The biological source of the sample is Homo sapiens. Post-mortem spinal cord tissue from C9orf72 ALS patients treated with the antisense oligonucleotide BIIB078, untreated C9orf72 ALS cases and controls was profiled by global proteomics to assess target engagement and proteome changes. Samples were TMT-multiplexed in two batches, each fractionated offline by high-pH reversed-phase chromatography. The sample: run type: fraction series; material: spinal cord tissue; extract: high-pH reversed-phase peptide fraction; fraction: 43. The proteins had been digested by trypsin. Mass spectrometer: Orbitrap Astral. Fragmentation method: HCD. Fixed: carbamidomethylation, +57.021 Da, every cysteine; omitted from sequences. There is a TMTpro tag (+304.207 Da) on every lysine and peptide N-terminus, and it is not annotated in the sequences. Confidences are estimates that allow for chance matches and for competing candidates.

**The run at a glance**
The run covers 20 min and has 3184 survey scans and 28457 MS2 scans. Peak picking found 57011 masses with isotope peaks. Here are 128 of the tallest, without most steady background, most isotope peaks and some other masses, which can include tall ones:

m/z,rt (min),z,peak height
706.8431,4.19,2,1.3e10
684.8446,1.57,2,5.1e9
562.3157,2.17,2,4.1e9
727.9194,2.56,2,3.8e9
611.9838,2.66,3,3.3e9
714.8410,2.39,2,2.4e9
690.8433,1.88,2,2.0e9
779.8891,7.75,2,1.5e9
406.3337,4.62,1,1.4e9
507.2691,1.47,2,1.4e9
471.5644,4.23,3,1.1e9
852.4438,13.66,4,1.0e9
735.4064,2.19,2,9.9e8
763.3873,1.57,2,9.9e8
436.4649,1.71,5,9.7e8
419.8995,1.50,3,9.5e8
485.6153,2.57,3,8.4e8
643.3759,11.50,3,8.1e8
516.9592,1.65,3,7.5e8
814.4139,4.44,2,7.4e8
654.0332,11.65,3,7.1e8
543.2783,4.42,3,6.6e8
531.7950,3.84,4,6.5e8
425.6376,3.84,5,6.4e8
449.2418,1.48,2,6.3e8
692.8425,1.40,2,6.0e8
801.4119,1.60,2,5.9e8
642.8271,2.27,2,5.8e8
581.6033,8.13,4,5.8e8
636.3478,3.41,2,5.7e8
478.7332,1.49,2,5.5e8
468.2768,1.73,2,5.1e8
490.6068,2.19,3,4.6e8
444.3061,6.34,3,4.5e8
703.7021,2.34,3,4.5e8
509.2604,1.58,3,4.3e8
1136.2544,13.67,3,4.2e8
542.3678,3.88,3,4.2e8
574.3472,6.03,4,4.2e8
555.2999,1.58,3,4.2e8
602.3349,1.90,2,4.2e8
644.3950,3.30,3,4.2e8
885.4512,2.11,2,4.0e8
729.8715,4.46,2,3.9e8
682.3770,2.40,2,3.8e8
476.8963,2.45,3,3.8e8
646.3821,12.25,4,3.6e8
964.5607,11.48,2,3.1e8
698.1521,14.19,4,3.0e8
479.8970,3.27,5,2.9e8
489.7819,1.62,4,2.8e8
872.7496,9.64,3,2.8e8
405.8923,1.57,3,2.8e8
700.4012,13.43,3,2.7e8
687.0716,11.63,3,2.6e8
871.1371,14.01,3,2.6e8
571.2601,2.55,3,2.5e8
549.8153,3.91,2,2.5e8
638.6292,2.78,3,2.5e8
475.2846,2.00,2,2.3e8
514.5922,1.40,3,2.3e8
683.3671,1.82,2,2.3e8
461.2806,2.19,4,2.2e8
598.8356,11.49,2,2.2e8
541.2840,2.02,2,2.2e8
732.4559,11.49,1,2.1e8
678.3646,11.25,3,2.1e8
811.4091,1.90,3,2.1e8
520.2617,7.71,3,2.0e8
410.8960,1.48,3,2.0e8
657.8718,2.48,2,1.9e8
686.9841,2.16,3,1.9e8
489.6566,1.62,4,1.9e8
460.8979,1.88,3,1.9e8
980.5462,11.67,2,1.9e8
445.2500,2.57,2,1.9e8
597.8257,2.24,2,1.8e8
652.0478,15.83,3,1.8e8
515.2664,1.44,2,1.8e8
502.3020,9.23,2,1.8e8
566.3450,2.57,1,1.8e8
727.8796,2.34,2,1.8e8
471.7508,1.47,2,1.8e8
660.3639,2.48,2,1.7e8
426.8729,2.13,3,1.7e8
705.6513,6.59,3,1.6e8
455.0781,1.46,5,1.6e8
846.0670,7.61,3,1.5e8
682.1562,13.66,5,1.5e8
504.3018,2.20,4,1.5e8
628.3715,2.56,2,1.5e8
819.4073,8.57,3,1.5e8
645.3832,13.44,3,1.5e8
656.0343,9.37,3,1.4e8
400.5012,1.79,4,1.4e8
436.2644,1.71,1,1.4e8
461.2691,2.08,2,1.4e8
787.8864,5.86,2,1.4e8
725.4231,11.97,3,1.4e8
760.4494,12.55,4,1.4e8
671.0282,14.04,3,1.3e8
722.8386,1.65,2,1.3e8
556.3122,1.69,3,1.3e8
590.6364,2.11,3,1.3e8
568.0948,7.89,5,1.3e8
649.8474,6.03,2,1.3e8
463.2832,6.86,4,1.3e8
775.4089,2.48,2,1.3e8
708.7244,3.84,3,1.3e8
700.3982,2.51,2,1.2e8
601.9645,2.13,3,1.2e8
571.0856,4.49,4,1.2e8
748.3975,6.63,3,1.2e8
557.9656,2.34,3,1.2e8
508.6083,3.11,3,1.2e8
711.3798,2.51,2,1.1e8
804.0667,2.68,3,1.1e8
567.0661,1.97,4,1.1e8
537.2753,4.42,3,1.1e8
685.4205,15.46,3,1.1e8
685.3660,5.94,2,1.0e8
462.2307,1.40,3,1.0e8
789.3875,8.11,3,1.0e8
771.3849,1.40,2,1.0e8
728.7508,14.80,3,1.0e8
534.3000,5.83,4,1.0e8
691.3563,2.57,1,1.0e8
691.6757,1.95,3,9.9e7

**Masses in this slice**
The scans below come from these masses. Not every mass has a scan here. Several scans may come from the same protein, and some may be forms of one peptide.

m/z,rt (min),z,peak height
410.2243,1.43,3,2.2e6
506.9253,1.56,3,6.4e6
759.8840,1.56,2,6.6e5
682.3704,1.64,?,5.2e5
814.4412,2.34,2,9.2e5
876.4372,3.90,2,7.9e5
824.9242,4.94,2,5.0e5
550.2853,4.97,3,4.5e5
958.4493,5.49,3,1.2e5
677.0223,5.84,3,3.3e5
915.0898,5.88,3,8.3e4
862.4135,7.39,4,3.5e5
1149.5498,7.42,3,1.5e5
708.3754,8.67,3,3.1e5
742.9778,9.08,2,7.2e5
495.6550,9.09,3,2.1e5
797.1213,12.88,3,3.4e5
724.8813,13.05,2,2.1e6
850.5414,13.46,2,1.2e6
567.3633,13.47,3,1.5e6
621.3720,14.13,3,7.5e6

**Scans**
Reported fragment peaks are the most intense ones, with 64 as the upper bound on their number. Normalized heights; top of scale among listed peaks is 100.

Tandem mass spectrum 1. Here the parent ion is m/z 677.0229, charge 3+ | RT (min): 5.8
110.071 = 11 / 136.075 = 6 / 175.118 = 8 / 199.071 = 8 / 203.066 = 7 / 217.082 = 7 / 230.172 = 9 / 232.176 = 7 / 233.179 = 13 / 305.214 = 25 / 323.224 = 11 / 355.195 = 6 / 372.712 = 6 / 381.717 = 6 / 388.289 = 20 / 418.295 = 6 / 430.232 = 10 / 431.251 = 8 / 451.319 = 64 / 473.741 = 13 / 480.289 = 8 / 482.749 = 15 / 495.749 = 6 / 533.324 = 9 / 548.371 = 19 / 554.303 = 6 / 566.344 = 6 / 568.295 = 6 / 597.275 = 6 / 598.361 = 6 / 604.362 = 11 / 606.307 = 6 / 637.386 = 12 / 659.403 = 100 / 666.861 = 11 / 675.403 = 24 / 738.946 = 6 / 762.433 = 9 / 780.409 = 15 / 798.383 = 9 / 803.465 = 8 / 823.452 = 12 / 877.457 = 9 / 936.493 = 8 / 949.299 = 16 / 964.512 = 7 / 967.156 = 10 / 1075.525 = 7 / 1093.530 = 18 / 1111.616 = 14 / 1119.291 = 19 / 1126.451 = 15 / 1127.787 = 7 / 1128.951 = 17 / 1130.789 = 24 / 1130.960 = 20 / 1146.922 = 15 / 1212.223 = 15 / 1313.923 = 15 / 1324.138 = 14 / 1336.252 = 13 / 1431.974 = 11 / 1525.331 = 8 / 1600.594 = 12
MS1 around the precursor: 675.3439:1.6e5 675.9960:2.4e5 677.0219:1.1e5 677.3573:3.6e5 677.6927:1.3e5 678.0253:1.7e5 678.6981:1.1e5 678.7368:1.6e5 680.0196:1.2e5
Annotated peaks:
y1 +K: 451.319
y2 +D: 566.344
y3 +A: 637.386
y5 +AD: 823.452
b1 +L: 418.295
b3 +GE: 604.362
b4 +A: 675.403
b5 +S: 762.433
b6 +D: 877.457
b8 +SE: 1093.530
y8-NH3++: 568.295
b8-H2O: 1075.525
cleaved tag: 305.214
Ranked matches:
- LGEASDSELADADK, probability 99%
Protein: Centrosomal protein of 170 kDa (CEP170, Q5SW79)

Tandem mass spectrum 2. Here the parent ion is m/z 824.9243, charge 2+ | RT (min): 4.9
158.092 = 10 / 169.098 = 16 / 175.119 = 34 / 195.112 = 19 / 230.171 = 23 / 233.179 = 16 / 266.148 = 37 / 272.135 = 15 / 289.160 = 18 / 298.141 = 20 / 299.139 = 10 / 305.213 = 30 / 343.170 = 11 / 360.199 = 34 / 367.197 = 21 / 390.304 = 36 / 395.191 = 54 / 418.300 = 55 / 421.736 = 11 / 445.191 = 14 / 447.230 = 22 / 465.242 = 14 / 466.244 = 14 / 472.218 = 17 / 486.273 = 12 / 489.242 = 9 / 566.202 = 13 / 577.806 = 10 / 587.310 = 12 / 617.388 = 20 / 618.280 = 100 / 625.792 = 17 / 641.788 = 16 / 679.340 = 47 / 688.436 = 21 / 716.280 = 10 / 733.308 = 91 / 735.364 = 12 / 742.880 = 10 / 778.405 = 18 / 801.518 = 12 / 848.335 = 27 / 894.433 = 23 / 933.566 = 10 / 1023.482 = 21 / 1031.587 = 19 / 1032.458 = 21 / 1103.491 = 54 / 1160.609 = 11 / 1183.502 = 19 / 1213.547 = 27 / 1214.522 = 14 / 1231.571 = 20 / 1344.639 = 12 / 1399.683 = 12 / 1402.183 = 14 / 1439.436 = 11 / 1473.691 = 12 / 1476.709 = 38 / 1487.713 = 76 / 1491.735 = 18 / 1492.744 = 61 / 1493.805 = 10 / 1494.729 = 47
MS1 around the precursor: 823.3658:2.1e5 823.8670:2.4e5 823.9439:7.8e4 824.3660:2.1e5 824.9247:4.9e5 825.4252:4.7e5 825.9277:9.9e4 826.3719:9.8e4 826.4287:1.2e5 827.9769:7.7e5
Annotated peaks:
y1 +R: 175.119
y3 +GG: 289.160
y4 +A: 360.199
y5 +E: 489.242
y6 +E: 618.280
y7 +D: 733.308
y8 +D: 848.335
y10 +AL: 1032.458
y11 +A: 1103.491
y12 +Q: 1231.571
b1 +L: 418.300
b3 +QA: 617.388
b4 +A: 688.436
b5 +L: 801.518
b7 +DD: 1031.587
b8 +E: 1160.609
y1-NH3: 158.092
y3-NH3: 272.135
y4-NH3: 343.170
y5-NH3: 472.218
y7-NH3: 716.280
y12-H2O: 1213.547
y12-NH3: 1214.522
b11-H2O: 1399.683
a1: 390.304
cleaved tag: 305.213
Ranked matches:
- LQAALDDEEAGGR, probability 99%
Protein: Heterogeneous nuclear ribonucleoprotein U (HNRNPU, Q00839)

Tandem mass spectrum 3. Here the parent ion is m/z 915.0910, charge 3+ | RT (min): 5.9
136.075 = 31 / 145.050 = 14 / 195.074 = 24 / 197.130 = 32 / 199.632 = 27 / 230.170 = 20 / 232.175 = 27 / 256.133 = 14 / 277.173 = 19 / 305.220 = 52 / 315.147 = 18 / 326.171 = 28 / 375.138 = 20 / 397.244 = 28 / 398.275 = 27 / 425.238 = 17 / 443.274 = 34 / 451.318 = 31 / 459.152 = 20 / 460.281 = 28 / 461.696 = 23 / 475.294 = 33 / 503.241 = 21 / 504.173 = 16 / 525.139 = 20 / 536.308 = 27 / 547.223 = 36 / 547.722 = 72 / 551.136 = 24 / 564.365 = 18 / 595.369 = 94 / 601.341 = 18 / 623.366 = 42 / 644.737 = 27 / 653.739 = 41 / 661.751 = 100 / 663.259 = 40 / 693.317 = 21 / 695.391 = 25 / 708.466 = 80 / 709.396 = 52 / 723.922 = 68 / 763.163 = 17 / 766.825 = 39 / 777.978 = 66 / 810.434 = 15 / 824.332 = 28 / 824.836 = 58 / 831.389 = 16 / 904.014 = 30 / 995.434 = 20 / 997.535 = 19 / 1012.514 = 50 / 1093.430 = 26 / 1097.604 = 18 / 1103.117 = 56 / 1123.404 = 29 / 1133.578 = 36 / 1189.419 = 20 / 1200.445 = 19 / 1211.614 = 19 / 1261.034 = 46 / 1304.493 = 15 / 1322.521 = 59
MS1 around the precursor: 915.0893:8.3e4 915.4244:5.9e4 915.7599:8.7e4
Annotated peaks: no ion series assigned
Ranked matches: unidentified

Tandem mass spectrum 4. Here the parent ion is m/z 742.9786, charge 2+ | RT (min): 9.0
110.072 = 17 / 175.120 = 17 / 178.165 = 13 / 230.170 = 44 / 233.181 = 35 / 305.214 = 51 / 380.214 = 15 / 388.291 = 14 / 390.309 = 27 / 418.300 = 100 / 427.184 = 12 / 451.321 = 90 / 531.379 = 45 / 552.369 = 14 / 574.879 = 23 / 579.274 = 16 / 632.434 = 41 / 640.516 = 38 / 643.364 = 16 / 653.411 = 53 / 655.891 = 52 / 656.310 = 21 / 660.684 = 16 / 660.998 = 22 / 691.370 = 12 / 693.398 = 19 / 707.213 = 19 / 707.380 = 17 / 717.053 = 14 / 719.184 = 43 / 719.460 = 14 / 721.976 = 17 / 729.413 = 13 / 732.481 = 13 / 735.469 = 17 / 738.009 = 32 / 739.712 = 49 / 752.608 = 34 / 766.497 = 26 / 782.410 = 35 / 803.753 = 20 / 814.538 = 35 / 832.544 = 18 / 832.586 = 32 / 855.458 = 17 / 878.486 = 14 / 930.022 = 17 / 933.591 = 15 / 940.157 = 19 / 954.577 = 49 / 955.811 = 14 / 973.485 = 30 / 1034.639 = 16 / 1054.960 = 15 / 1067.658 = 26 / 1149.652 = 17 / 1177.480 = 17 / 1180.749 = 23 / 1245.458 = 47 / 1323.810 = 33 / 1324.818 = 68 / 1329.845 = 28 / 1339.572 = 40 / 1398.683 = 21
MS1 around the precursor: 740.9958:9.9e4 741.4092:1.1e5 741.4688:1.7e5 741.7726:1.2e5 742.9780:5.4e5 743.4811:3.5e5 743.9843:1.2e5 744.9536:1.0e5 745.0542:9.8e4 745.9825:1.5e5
Annotated peaks:
y1 +K: 451.321
y2 +T: 552.369
y3 +T: 653.411
y4 +I: 766.497
y6 +TS: 954.577
y7 +L: 1067.658
b1 +L: 418.300
b2 +L: 531.379
b3 +T: 632.434
b4 +S: 719.460
b5 +I: 832.544
b6 +T: 933.591
b7 +T: 1034.639
b5-H2O: 814.538
cleaved tag: 305.214
Ranked matches:
- LLTSITTK, probability 99%
Protein: Anillin (ANLN, Q9NQW6)

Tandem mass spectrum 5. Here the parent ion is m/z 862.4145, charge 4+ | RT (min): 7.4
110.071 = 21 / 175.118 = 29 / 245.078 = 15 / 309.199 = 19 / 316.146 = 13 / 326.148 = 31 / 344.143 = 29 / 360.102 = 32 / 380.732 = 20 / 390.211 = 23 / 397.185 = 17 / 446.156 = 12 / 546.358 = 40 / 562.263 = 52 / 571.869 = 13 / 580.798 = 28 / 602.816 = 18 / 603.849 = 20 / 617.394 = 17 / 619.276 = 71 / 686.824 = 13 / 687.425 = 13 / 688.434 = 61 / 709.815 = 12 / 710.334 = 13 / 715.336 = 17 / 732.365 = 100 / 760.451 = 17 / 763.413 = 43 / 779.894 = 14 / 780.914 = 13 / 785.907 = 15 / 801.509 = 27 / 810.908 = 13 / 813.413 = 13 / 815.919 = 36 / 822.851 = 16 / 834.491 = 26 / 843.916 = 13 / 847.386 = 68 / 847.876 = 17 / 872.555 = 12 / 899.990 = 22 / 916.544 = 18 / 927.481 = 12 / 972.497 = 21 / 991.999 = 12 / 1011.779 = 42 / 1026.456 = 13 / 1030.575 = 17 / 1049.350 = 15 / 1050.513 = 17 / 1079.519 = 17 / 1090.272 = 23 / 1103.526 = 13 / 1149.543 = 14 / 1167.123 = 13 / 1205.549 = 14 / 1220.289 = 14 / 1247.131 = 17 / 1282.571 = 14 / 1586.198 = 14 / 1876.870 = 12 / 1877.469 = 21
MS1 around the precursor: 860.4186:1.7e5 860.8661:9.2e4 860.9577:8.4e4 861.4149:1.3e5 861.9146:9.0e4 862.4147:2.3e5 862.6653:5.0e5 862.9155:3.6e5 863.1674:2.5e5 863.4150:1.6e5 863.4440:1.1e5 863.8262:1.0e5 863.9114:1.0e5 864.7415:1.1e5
Compared with scan 2, the neutral mass is about 1797.79 Da heavier. The peaks in common include that scan's b3, b4, b5 and y1.
Annotated peaks:
y1 +R: 175.118
y4 +SAG: 390.211
y6 +GD: 562.263
y7 +G: 619.276
y8 +L: 732.365
y9 +D: 847.386
y15++: 686.824
y23++: 1079.519
b2 +LQ: 546.358
b3 +A: 617.394
b4 +A: 688.434
b5 +L: 801.509
b6 +D: 916.544
b13++: 815.919
y8-NH3: 715.336
DE internal: 245.078
PGNG internal: 326.148
LDD internal: 344.143
DDE internal: 360.102
Ranked matches:
- LQAALDDEEAGGRPAM[Oxidation]EPGNGSLDLGGDSAGR, probability 90%
Protein: Heterogeneous nuclear ribonucleoprotein U (HNRNPU, Q00839)

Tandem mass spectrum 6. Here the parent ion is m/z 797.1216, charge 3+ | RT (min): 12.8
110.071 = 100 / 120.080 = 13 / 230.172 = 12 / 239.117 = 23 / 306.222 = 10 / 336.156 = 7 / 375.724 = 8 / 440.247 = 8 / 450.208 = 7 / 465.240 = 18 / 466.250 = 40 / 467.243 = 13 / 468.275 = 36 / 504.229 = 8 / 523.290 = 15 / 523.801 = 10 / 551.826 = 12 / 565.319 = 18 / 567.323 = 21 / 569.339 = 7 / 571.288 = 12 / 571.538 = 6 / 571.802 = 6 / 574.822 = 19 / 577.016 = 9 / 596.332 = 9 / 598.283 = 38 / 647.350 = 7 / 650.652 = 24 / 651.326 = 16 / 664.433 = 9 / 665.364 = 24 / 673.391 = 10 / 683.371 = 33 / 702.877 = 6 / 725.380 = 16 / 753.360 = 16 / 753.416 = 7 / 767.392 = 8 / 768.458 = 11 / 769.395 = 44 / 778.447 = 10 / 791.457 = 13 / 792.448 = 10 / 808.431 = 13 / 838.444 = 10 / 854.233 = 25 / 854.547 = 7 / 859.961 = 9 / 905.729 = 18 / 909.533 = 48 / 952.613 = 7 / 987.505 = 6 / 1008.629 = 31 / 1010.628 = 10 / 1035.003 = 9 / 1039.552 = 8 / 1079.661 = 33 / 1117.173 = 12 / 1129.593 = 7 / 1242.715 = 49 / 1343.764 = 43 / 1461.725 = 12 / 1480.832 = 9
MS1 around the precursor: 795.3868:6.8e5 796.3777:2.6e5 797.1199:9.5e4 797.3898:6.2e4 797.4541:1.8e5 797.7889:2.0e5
Annotated peaks:
y8: 854.547
y10 +GP: 1008.629
y11 +A: 1079.661
y12 +Y: 1242.715
y13 +T: 1343.764
y14 +H: 1480.832
b1 +Y: 468.275
b3 +GA: 596.332
b4 +S: 683.371
b6 +LL: 909.533
b7++ +H: 523.801
b4-H2O: 665.364
b5-H2O: 778.447
b8-H2O++: 565.319
parent-NH3+++: 791.457
TYA internal: 336.156
imm. H: 110.071
Ranked matches:
- YGASLLHTYAGPSLLVLGPR, probability 90%
Protein: Unconventional myosin-XVIIIa (MYO18A, Q92614)

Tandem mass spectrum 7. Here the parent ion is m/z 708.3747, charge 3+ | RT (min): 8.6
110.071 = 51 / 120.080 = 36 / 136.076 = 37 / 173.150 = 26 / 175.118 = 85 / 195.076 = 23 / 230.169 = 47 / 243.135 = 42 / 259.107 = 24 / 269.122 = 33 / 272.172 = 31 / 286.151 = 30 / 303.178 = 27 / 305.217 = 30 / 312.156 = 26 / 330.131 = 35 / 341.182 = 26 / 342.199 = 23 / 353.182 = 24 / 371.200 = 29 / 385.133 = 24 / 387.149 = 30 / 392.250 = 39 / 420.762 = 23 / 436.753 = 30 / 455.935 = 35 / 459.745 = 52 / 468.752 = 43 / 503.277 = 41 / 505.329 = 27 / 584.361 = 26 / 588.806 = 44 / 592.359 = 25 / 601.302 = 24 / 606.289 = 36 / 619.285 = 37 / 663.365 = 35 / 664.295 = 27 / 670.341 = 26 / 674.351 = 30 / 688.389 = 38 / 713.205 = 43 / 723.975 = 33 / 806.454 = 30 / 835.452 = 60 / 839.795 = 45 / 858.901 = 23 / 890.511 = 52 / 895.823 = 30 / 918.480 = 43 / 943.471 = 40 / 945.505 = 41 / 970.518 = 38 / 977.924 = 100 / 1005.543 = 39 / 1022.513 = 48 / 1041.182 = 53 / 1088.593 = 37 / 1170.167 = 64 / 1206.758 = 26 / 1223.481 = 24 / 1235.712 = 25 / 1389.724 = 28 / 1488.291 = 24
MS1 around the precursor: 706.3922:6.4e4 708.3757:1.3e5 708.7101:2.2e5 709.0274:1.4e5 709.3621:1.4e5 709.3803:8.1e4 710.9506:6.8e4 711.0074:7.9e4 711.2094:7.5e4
Annotated peaks:
y1 +R: 175.118
y2 +Q: 303.178
y5 +EEI: 674.351
y8 +VTA: 945.505
b1 +S: 392.250
b2 +L: 505.329
b3 +S: 592.359
b5 +DQ: 835.452
y2-NH3: 286.151
b6-H2O: 918.480
cleaved tag: 305.217
Ranked matches:
- SLSDQTLEVTAEEIQR, probability 99%
Protein: Centrosomal protein of 41 kDa (CEP41, Q9BYV8)

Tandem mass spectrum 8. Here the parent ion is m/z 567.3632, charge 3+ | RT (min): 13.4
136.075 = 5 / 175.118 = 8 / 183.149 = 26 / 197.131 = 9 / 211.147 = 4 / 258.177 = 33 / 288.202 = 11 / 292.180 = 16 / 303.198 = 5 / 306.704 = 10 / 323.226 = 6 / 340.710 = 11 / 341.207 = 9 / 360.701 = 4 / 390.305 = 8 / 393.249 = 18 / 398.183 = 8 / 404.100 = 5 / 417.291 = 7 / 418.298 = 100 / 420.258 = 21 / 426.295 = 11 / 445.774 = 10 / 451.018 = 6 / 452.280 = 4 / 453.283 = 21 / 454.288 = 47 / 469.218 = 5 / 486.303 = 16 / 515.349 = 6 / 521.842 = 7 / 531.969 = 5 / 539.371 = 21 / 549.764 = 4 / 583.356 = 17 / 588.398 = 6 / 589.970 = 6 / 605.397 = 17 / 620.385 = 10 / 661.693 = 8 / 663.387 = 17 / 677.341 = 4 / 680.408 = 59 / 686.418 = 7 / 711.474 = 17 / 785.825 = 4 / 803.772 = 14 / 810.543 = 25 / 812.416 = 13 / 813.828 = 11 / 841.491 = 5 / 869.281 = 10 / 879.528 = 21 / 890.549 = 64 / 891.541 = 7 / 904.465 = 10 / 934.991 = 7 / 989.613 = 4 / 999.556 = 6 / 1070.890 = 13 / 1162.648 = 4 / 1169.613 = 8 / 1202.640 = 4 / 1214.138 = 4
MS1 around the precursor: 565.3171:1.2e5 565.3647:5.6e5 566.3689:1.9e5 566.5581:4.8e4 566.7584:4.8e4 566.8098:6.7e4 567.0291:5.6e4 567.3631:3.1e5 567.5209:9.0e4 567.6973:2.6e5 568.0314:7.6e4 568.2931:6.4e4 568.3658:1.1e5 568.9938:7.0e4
Annotated peaks:
y1 +R: 175.118
y2 +L: 288.202
y4 +PT: 486.303
y5 +P: 583.356
y5++: 292.180
y6 +P: 680.408
y6++: 340.710
y8 +PL: 890.549
y8++: 445.774
y9 +V: 989.613
b1 +L: 418.298
b2 +P: 515.349
b4 +PV: 711.474
b5 +V: 810.543
y6-NH3: 663.387
a1: 390.305
PPVV internal: 393.249
Ranked matches:
- LPPVVPLPPPTLR, probability 99%
Protein: Unconventional myosin-XVIIIa (MYO18A, Q92614)

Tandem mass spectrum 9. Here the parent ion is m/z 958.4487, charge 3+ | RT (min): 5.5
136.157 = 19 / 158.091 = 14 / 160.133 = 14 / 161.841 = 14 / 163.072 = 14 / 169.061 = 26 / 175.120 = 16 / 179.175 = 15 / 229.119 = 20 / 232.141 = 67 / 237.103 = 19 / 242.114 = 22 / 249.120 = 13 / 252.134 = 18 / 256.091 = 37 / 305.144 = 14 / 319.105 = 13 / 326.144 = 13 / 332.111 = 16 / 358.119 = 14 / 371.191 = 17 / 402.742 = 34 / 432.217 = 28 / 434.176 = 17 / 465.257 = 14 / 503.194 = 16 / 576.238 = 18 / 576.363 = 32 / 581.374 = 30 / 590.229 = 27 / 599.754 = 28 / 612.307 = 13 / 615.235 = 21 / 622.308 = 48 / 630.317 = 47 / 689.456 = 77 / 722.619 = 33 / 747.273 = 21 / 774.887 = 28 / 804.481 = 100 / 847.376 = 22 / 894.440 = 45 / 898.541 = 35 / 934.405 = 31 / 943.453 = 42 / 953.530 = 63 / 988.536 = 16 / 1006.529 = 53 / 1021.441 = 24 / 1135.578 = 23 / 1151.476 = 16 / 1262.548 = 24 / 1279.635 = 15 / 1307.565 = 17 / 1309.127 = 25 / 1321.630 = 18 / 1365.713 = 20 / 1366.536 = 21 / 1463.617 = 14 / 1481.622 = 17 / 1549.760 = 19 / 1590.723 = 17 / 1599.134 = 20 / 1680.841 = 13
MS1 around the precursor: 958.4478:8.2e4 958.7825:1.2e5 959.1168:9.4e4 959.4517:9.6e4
Annotated peaks:
y1 +R: 175.120
y2 +G: 232.141
y4 +AE: 432.217
y6 +PT: 630.317
y8 +GC: 847.376
y9 +S: 934.405
y10 +S: 1021.441
y13 +GTQ: 1307.565
y15 +SS: 1481.622
b3 +GTL: 576.363
b4 +L: 689.456
b5 +D: 804.481
b7 +SD: 1006.529
b8 +E: 1135.578
b10 +GS: 1279.635
y1-NH3: 158.091
y6-H2O: 612.307
y15-H2O: 1463.617
b7-H2O: 988.536
SDE internal: 332.111
Ranked matches:
- GTLLDSDEGSLSSGTQSSGCPTAEGR, probability 99%
Protein: Rho guanine nucleotide exchange factor TIAM2 (TIAM2, Q8IVF5)

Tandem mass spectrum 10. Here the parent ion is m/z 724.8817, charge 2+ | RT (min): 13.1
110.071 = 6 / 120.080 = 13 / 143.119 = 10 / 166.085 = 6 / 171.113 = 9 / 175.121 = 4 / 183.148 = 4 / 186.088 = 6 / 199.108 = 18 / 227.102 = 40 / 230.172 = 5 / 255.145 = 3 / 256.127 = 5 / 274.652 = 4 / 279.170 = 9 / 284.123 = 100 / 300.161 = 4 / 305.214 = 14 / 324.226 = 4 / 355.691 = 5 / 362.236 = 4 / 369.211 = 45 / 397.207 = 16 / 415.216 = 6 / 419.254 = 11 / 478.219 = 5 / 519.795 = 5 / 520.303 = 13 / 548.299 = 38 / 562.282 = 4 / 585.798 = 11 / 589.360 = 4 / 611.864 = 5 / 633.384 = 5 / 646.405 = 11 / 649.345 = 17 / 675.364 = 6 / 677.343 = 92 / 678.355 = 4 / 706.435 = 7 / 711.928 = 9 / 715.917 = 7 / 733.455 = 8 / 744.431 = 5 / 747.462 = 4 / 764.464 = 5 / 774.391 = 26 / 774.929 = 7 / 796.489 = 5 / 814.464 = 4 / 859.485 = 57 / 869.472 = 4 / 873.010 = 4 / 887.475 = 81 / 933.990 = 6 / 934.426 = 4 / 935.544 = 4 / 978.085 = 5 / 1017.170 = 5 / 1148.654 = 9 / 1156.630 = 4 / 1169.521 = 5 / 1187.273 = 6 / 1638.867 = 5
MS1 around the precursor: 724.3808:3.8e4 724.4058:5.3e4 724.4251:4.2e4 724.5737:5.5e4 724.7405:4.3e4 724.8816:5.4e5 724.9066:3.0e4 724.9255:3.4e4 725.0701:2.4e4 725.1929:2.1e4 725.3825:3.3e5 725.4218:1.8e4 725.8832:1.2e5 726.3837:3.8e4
Annotated peaks:
y1 +F: 166.085
y2 +L: 279.170
y5 +PEG: 562.282
y6 +L: 675.364
b1 +G: 362.236
b2 +G: 419.254
b3 +E: 548.299
b4 +E: 677.343
b5 +P: 774.391
b6 +L: 887.475
b6-H2O: 869.472
a3: 520.303
a4: 649.345
a6: 859.485
PEG internal: 284.123
LPEG internal: 397.207
imm. F: 120.080
cleaved tag: 305.214
Ranked matches:
- GGEEPLPEGLF, probability 99%
Protein: Citrate synthase, mitochondrial (CS, O75390)

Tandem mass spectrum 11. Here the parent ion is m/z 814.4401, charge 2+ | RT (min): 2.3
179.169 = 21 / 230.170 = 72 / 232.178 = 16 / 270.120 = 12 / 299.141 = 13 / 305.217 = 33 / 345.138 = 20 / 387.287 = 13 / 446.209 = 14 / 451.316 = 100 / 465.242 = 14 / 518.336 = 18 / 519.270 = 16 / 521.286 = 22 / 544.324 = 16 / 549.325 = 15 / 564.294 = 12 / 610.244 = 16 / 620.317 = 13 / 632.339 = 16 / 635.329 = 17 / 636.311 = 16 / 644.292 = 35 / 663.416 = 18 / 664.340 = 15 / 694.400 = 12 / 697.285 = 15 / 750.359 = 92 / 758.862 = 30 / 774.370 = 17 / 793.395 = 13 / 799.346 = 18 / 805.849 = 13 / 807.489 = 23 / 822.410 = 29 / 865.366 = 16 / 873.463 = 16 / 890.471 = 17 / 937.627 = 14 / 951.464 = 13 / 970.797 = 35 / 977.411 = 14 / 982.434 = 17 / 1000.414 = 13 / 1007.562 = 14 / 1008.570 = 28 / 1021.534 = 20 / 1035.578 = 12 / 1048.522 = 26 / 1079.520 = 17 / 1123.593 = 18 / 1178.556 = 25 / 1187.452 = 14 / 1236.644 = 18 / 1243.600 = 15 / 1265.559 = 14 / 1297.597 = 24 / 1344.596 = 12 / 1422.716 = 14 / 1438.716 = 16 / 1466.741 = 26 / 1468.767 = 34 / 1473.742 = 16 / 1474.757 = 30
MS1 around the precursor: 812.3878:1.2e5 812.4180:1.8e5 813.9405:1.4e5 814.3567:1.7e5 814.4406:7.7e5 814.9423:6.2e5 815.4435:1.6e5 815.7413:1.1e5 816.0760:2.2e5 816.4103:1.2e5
Annotated peaks:
y1 +K: 451.316
y3 +NE: 694.400
y4 +L: 807.489
y8: 1236.644
b2 +SE: 521.286
b3 +N: 635.329
b4 +D: 750.359
b7 +ALN: 1048.522
Ranked matches:
- SENDALNEK, probability 99%
Protein: Microtubule-associated tumor suppressor 1 (MTUS1, Q9ULD2)

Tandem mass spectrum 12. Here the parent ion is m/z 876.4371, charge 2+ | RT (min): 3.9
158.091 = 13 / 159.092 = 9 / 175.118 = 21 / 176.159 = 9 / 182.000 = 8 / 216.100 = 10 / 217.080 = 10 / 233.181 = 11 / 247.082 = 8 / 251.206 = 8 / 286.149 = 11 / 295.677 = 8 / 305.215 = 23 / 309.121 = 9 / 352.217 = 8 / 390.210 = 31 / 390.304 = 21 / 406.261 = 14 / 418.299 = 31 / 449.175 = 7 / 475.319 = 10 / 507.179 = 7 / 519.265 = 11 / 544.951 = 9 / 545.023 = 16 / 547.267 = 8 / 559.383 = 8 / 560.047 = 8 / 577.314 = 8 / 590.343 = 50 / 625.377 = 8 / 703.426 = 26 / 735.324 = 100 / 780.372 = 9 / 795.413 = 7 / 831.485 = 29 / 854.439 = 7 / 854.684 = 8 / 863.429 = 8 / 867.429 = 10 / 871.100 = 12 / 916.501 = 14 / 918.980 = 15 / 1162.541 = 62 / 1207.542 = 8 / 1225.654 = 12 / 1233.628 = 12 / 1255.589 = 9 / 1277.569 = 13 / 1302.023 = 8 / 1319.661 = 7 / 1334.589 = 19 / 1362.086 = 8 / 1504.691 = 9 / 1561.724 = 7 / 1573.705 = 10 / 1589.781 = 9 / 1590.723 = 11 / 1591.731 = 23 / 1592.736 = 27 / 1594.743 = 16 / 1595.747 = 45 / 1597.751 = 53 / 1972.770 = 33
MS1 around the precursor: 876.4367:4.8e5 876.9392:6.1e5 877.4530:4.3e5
Annotated peaks:
y1 +R: 175.118
y3 +SQ: 390.210
y6 +SEE: 735.324
y10: 1162.541
y11 +D: 1277.569
y12 +G: 1334.589
b1 +L: 418.299
b2 +G: 475.319
b3 +D: 590.343
b4 +L: 703.426
b5 +Q: 831.485
b9: 1233.628
y1-NH3: 158.091
y2-NH3: 286.149
a1: 390.304
parent-H2O++: 867.429
SQ internal: 216.100
SE internal: 217.080
cleaved tag: 305.215
Ranked matches:
- LGDLQADSEESQR, probability 99%
Protein: Unconventional myosin-XVIIIa (MYO18A, Q92614)

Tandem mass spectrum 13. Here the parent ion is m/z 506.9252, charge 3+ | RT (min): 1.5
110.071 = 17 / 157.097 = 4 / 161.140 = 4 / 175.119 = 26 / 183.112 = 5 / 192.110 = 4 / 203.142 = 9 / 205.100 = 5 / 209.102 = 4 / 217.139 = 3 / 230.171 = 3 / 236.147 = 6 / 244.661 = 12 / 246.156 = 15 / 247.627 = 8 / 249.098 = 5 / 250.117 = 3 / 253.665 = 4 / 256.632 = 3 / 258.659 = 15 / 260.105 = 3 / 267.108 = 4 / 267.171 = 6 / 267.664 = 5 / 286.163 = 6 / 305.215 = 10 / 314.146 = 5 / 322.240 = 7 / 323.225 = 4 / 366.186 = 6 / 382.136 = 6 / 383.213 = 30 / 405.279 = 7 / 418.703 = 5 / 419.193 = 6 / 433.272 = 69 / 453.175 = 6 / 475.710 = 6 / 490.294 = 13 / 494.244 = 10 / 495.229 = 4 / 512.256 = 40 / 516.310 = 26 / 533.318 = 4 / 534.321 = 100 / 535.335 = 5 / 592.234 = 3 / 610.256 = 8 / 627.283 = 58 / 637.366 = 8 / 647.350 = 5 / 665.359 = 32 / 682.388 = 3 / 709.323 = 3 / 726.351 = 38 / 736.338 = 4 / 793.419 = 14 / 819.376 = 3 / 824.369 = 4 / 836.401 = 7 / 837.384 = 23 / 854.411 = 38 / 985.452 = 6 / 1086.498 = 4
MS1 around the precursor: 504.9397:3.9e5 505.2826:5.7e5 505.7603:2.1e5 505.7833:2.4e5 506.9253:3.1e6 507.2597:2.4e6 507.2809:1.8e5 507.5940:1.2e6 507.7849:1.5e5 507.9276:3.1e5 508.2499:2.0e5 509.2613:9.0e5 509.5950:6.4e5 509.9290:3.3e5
Annotated peaks:
y1 +R: 175.119
y2 +A: 246.156
y3 +H: 383.213
y3++: 192.110
y4 +E: 512.256
y4++: 256.632
y5 +D: 627.283
y5++: 314.146
y6 +V: 726.351
y7 +Q: 854.411
y8 +M: 985.452
y9 +T: 1086.498
b1 +Q: 433.272
b2 +T: 534.321
b3 +M: 665.359
b4 +Q: 793.419
y3-NH3: 366.186
y4-H2O: 494.244
y4-NH3: 495.229
y4-H2O++: 247.627
y5-NH3: 610.256
y6-NH3: 709.323
y7-H2O: 836.401
y7-NH3: 837.384
y7-H2O++: 418.703
y7-NH3++: 419.193
b2-H2O: 516.310
b3-H2O: 647.350
a1: 405.279
a3: 637.366
HA internal: 209.102
EH-H2O internal: 249.098
MQ internal: 260.105
EH internal: 267.108
DEH internal: 382.136
DEHA internal: 453.175
imm. H: 110.071
cleaved tag: 305.215
Ranked matches:
- QTMQVDEHAR, probability 99%
Protein: 3-ketoacyl-CoA thiolase, mitochondrial (ACAA2, P42765)

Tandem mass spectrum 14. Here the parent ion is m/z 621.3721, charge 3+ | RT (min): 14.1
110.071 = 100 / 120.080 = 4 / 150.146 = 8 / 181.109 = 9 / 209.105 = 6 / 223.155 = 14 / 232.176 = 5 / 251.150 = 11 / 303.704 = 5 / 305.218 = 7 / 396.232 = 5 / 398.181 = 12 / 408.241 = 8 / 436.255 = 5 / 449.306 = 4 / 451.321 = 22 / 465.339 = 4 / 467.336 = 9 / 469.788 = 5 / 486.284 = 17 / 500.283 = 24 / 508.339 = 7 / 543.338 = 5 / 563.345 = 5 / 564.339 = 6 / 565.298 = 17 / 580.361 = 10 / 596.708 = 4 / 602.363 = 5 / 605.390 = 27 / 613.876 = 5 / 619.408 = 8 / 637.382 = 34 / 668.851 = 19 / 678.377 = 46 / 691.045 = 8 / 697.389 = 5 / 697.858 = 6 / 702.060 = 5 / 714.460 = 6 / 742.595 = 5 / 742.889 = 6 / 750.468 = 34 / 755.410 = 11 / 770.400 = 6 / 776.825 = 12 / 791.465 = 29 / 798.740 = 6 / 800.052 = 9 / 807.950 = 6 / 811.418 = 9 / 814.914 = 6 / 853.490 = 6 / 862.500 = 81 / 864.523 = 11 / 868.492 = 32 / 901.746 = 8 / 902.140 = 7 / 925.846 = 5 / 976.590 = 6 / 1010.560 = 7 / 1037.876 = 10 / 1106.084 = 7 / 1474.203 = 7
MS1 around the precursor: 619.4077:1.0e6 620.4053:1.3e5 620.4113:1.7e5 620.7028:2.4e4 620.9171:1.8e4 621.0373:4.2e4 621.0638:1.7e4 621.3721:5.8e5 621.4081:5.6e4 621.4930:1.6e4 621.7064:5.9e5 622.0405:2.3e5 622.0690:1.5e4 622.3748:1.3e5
Annotated peaks:
y1 +K: 451.321
y2 +E: 580.361
y3 +G: 637.382
y4 +L: 750.468
b1 +M: 436.255
b2 +E: 565.298
b3 +L: 678.377
b4 +L: 791.465
b5 +A: 862.500
b6++ +H: 500.283
b10-H2O++: 697.389
AH-CO internal: 181.109
AH internal: 209.105
HL-CO internal: 223.155
HL internal: 251.150
imm. H: 110.071
Ranked matches:
- MELLAHLLGEK, probability 99%
Protein: Glutathione S-transferase kappa 1 (GSTK1, Q9Y2Q3)

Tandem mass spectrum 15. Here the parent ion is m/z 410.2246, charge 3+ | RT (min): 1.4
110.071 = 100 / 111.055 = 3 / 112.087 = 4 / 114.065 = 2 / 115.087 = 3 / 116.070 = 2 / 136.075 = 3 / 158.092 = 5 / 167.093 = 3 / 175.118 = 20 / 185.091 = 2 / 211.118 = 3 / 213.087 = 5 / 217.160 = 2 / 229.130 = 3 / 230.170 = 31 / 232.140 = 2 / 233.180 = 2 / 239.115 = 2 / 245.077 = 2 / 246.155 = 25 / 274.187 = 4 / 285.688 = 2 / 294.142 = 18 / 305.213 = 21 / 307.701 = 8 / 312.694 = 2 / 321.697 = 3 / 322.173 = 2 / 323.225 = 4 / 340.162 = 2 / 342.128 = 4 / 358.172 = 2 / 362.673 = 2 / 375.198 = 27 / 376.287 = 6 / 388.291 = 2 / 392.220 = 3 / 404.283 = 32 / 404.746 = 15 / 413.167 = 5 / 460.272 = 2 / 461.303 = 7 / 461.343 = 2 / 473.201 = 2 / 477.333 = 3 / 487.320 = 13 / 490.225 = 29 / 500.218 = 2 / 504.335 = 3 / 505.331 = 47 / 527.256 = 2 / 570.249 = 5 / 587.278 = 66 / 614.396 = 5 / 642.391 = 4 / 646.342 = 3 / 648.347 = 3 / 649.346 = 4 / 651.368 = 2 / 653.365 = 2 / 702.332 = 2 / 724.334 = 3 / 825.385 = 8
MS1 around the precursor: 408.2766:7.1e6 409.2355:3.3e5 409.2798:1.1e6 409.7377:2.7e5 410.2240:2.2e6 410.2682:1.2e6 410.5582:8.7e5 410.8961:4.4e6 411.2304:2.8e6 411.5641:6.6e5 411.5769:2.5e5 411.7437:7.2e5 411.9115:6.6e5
Annotated peaks:
y1 +R: 175.118
y2 +A: 246.155
y3 +E: 375.198
y4 +D: 490.225
y5 +P: 587.278
y5++: 294.142
y6 +H: 724.334
y6++: 362.673
y7 +T: 825.385
b1 +V: 404.283
b2 +T: 505.331
b3 +H: 642.391
b3++: 321.697
y1-NH3: 158.092
y2-NH3: 229.130
y3-NH3: 358.172
y4-NH3: 473.201
y5-NH3: 570.249
b2-H2O: 487.320
b3-H2O++: 312.694
a1: 376.287
a2: 477.333
a3: 614.396
PD-CO internal: 185.091
TH-CO internal: 211.118
PD internal: 213.087
TH internal: 239.115
DE internal: 245.077
PDE internal: 342.128
PDEA internal: 413.167
imm. H: 110.071
imm. R-NH3: 112.087
cleaved tag: 305.213
Ranked matches:
- VTHPDEAR, probability 99%
Protein: Polyphosphoinositide phosphatase (FIG4, Q92562)

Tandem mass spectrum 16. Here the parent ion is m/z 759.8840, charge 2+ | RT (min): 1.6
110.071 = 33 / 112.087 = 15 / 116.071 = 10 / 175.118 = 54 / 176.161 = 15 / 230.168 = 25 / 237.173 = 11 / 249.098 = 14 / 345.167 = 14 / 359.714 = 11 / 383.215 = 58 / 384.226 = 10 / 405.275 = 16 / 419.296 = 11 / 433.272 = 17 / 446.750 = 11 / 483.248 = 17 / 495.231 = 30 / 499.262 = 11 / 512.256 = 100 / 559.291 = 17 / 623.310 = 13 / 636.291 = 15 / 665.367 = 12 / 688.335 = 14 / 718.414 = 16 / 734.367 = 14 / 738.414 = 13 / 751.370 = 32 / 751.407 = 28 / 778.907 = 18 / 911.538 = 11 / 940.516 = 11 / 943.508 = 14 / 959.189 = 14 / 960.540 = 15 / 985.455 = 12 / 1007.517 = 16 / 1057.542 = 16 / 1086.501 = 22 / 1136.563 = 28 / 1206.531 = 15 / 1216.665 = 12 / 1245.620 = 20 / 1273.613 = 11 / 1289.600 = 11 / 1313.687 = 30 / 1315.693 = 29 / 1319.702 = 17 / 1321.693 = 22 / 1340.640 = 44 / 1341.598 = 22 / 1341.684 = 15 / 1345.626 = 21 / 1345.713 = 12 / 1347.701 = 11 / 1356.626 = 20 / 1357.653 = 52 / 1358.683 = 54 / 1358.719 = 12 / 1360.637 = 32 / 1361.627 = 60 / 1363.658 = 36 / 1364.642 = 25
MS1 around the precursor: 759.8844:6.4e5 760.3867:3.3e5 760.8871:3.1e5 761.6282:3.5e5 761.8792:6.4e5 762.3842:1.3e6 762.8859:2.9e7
The same neutral mass as scan 13, at another charge and at about the same time. Recurring here: scan 13's b1, b3, y1, y3, y4, y8 and y9.
Annotated peaks:
y1 +R: 175.118
y3 +HA: 383.215
y4 +E: 512.256
y8: 985.455
y9 +T: 1086.501
b1 +Q: 433.272
b3 +TM: 665.367
b6 +QVD: 1007.517
b7 +E: 1136.563
b8 +H: 1273.613
y4-NH3: 495.231
a1: 405.275
a8: 1245.620
parent-NH3++: 751.370
imm. H: 110.071
imm. R-NH3: 112.087
Ranked matches:
- QTMQVDEHAR, probability 99%
Protein: 3-ketoacyl-CoA thiolase, mitochondrial (ACAA2, P42765)

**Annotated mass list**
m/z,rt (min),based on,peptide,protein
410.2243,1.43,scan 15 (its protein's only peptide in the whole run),VTHPDEAR,FIG4 (rests on one peptide)
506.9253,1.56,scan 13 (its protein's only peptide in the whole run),QTMQVDEHAR,ACAA2 (rests on one peptide)
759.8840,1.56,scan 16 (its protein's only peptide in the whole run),QTMQVDEHAR,ACAA2 (rests on one peptide)
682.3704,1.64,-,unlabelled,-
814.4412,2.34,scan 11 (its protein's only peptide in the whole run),SENDALNEK,MTUS1 (rests on one peptide)
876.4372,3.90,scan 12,LGDLQADSEESQR,MYO18A
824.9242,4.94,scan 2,LQAALDDEEAGGR,HNRNPU
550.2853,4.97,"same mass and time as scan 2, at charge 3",LQAALDDEEAGGR,HNRNPU
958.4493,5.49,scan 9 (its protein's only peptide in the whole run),GTLLDSDEGSLSSGTQSSGCPTAEGR,TIAM2 (rests on one peptide)
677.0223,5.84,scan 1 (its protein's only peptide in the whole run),LGEASDSELADADK,CEP170 (rests on one peptide)
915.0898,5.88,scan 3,unlabelled,-
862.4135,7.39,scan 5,LQAALDDEEAGGRPAM[Oxidation]EPGNGSLDLGGDSAGR,HNRNPU
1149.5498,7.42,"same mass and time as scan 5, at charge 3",LQAALDDEEAGGRPAM[Oxidation]EPGNGSLDLGGDSAGR,HNRNPU
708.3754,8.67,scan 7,SLSDQTLEVTAEEIQR,CEP41
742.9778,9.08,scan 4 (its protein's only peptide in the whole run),LLTSITTK,ANLN (rests on one peptide)
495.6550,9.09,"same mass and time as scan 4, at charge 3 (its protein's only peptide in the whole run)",LLTSITTK,ANLN (rests on one peptide)
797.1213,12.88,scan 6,YGASLLHTYAGPSLLVLGPR,MYO18A
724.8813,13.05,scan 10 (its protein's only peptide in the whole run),GGEEPLPEGLF,CS (rests on one peptide)
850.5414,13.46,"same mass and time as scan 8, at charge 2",LPPVVPLPPPTLR,MYO18A
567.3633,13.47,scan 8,LPPVVPLPPPTLR,MYO18A
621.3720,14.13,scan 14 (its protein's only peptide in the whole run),MELLAHLLGEK,GSTK1 (rests on one peptide)

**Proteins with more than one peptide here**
- Scans 2 and 5: 2 peptides of Heterogeneous nuclear ribonucleoprotein U (HNRNPU, Q00839). These scans cover residues 38-69 of its 825 residues.
- Scans 6, 8 and 12: 3 peptides of Unconventional myosin-XVIIIa (MYO18A, Q92614). These scans cover residues 207-219, 429-448 and 1411-1423 of its 2054 residues.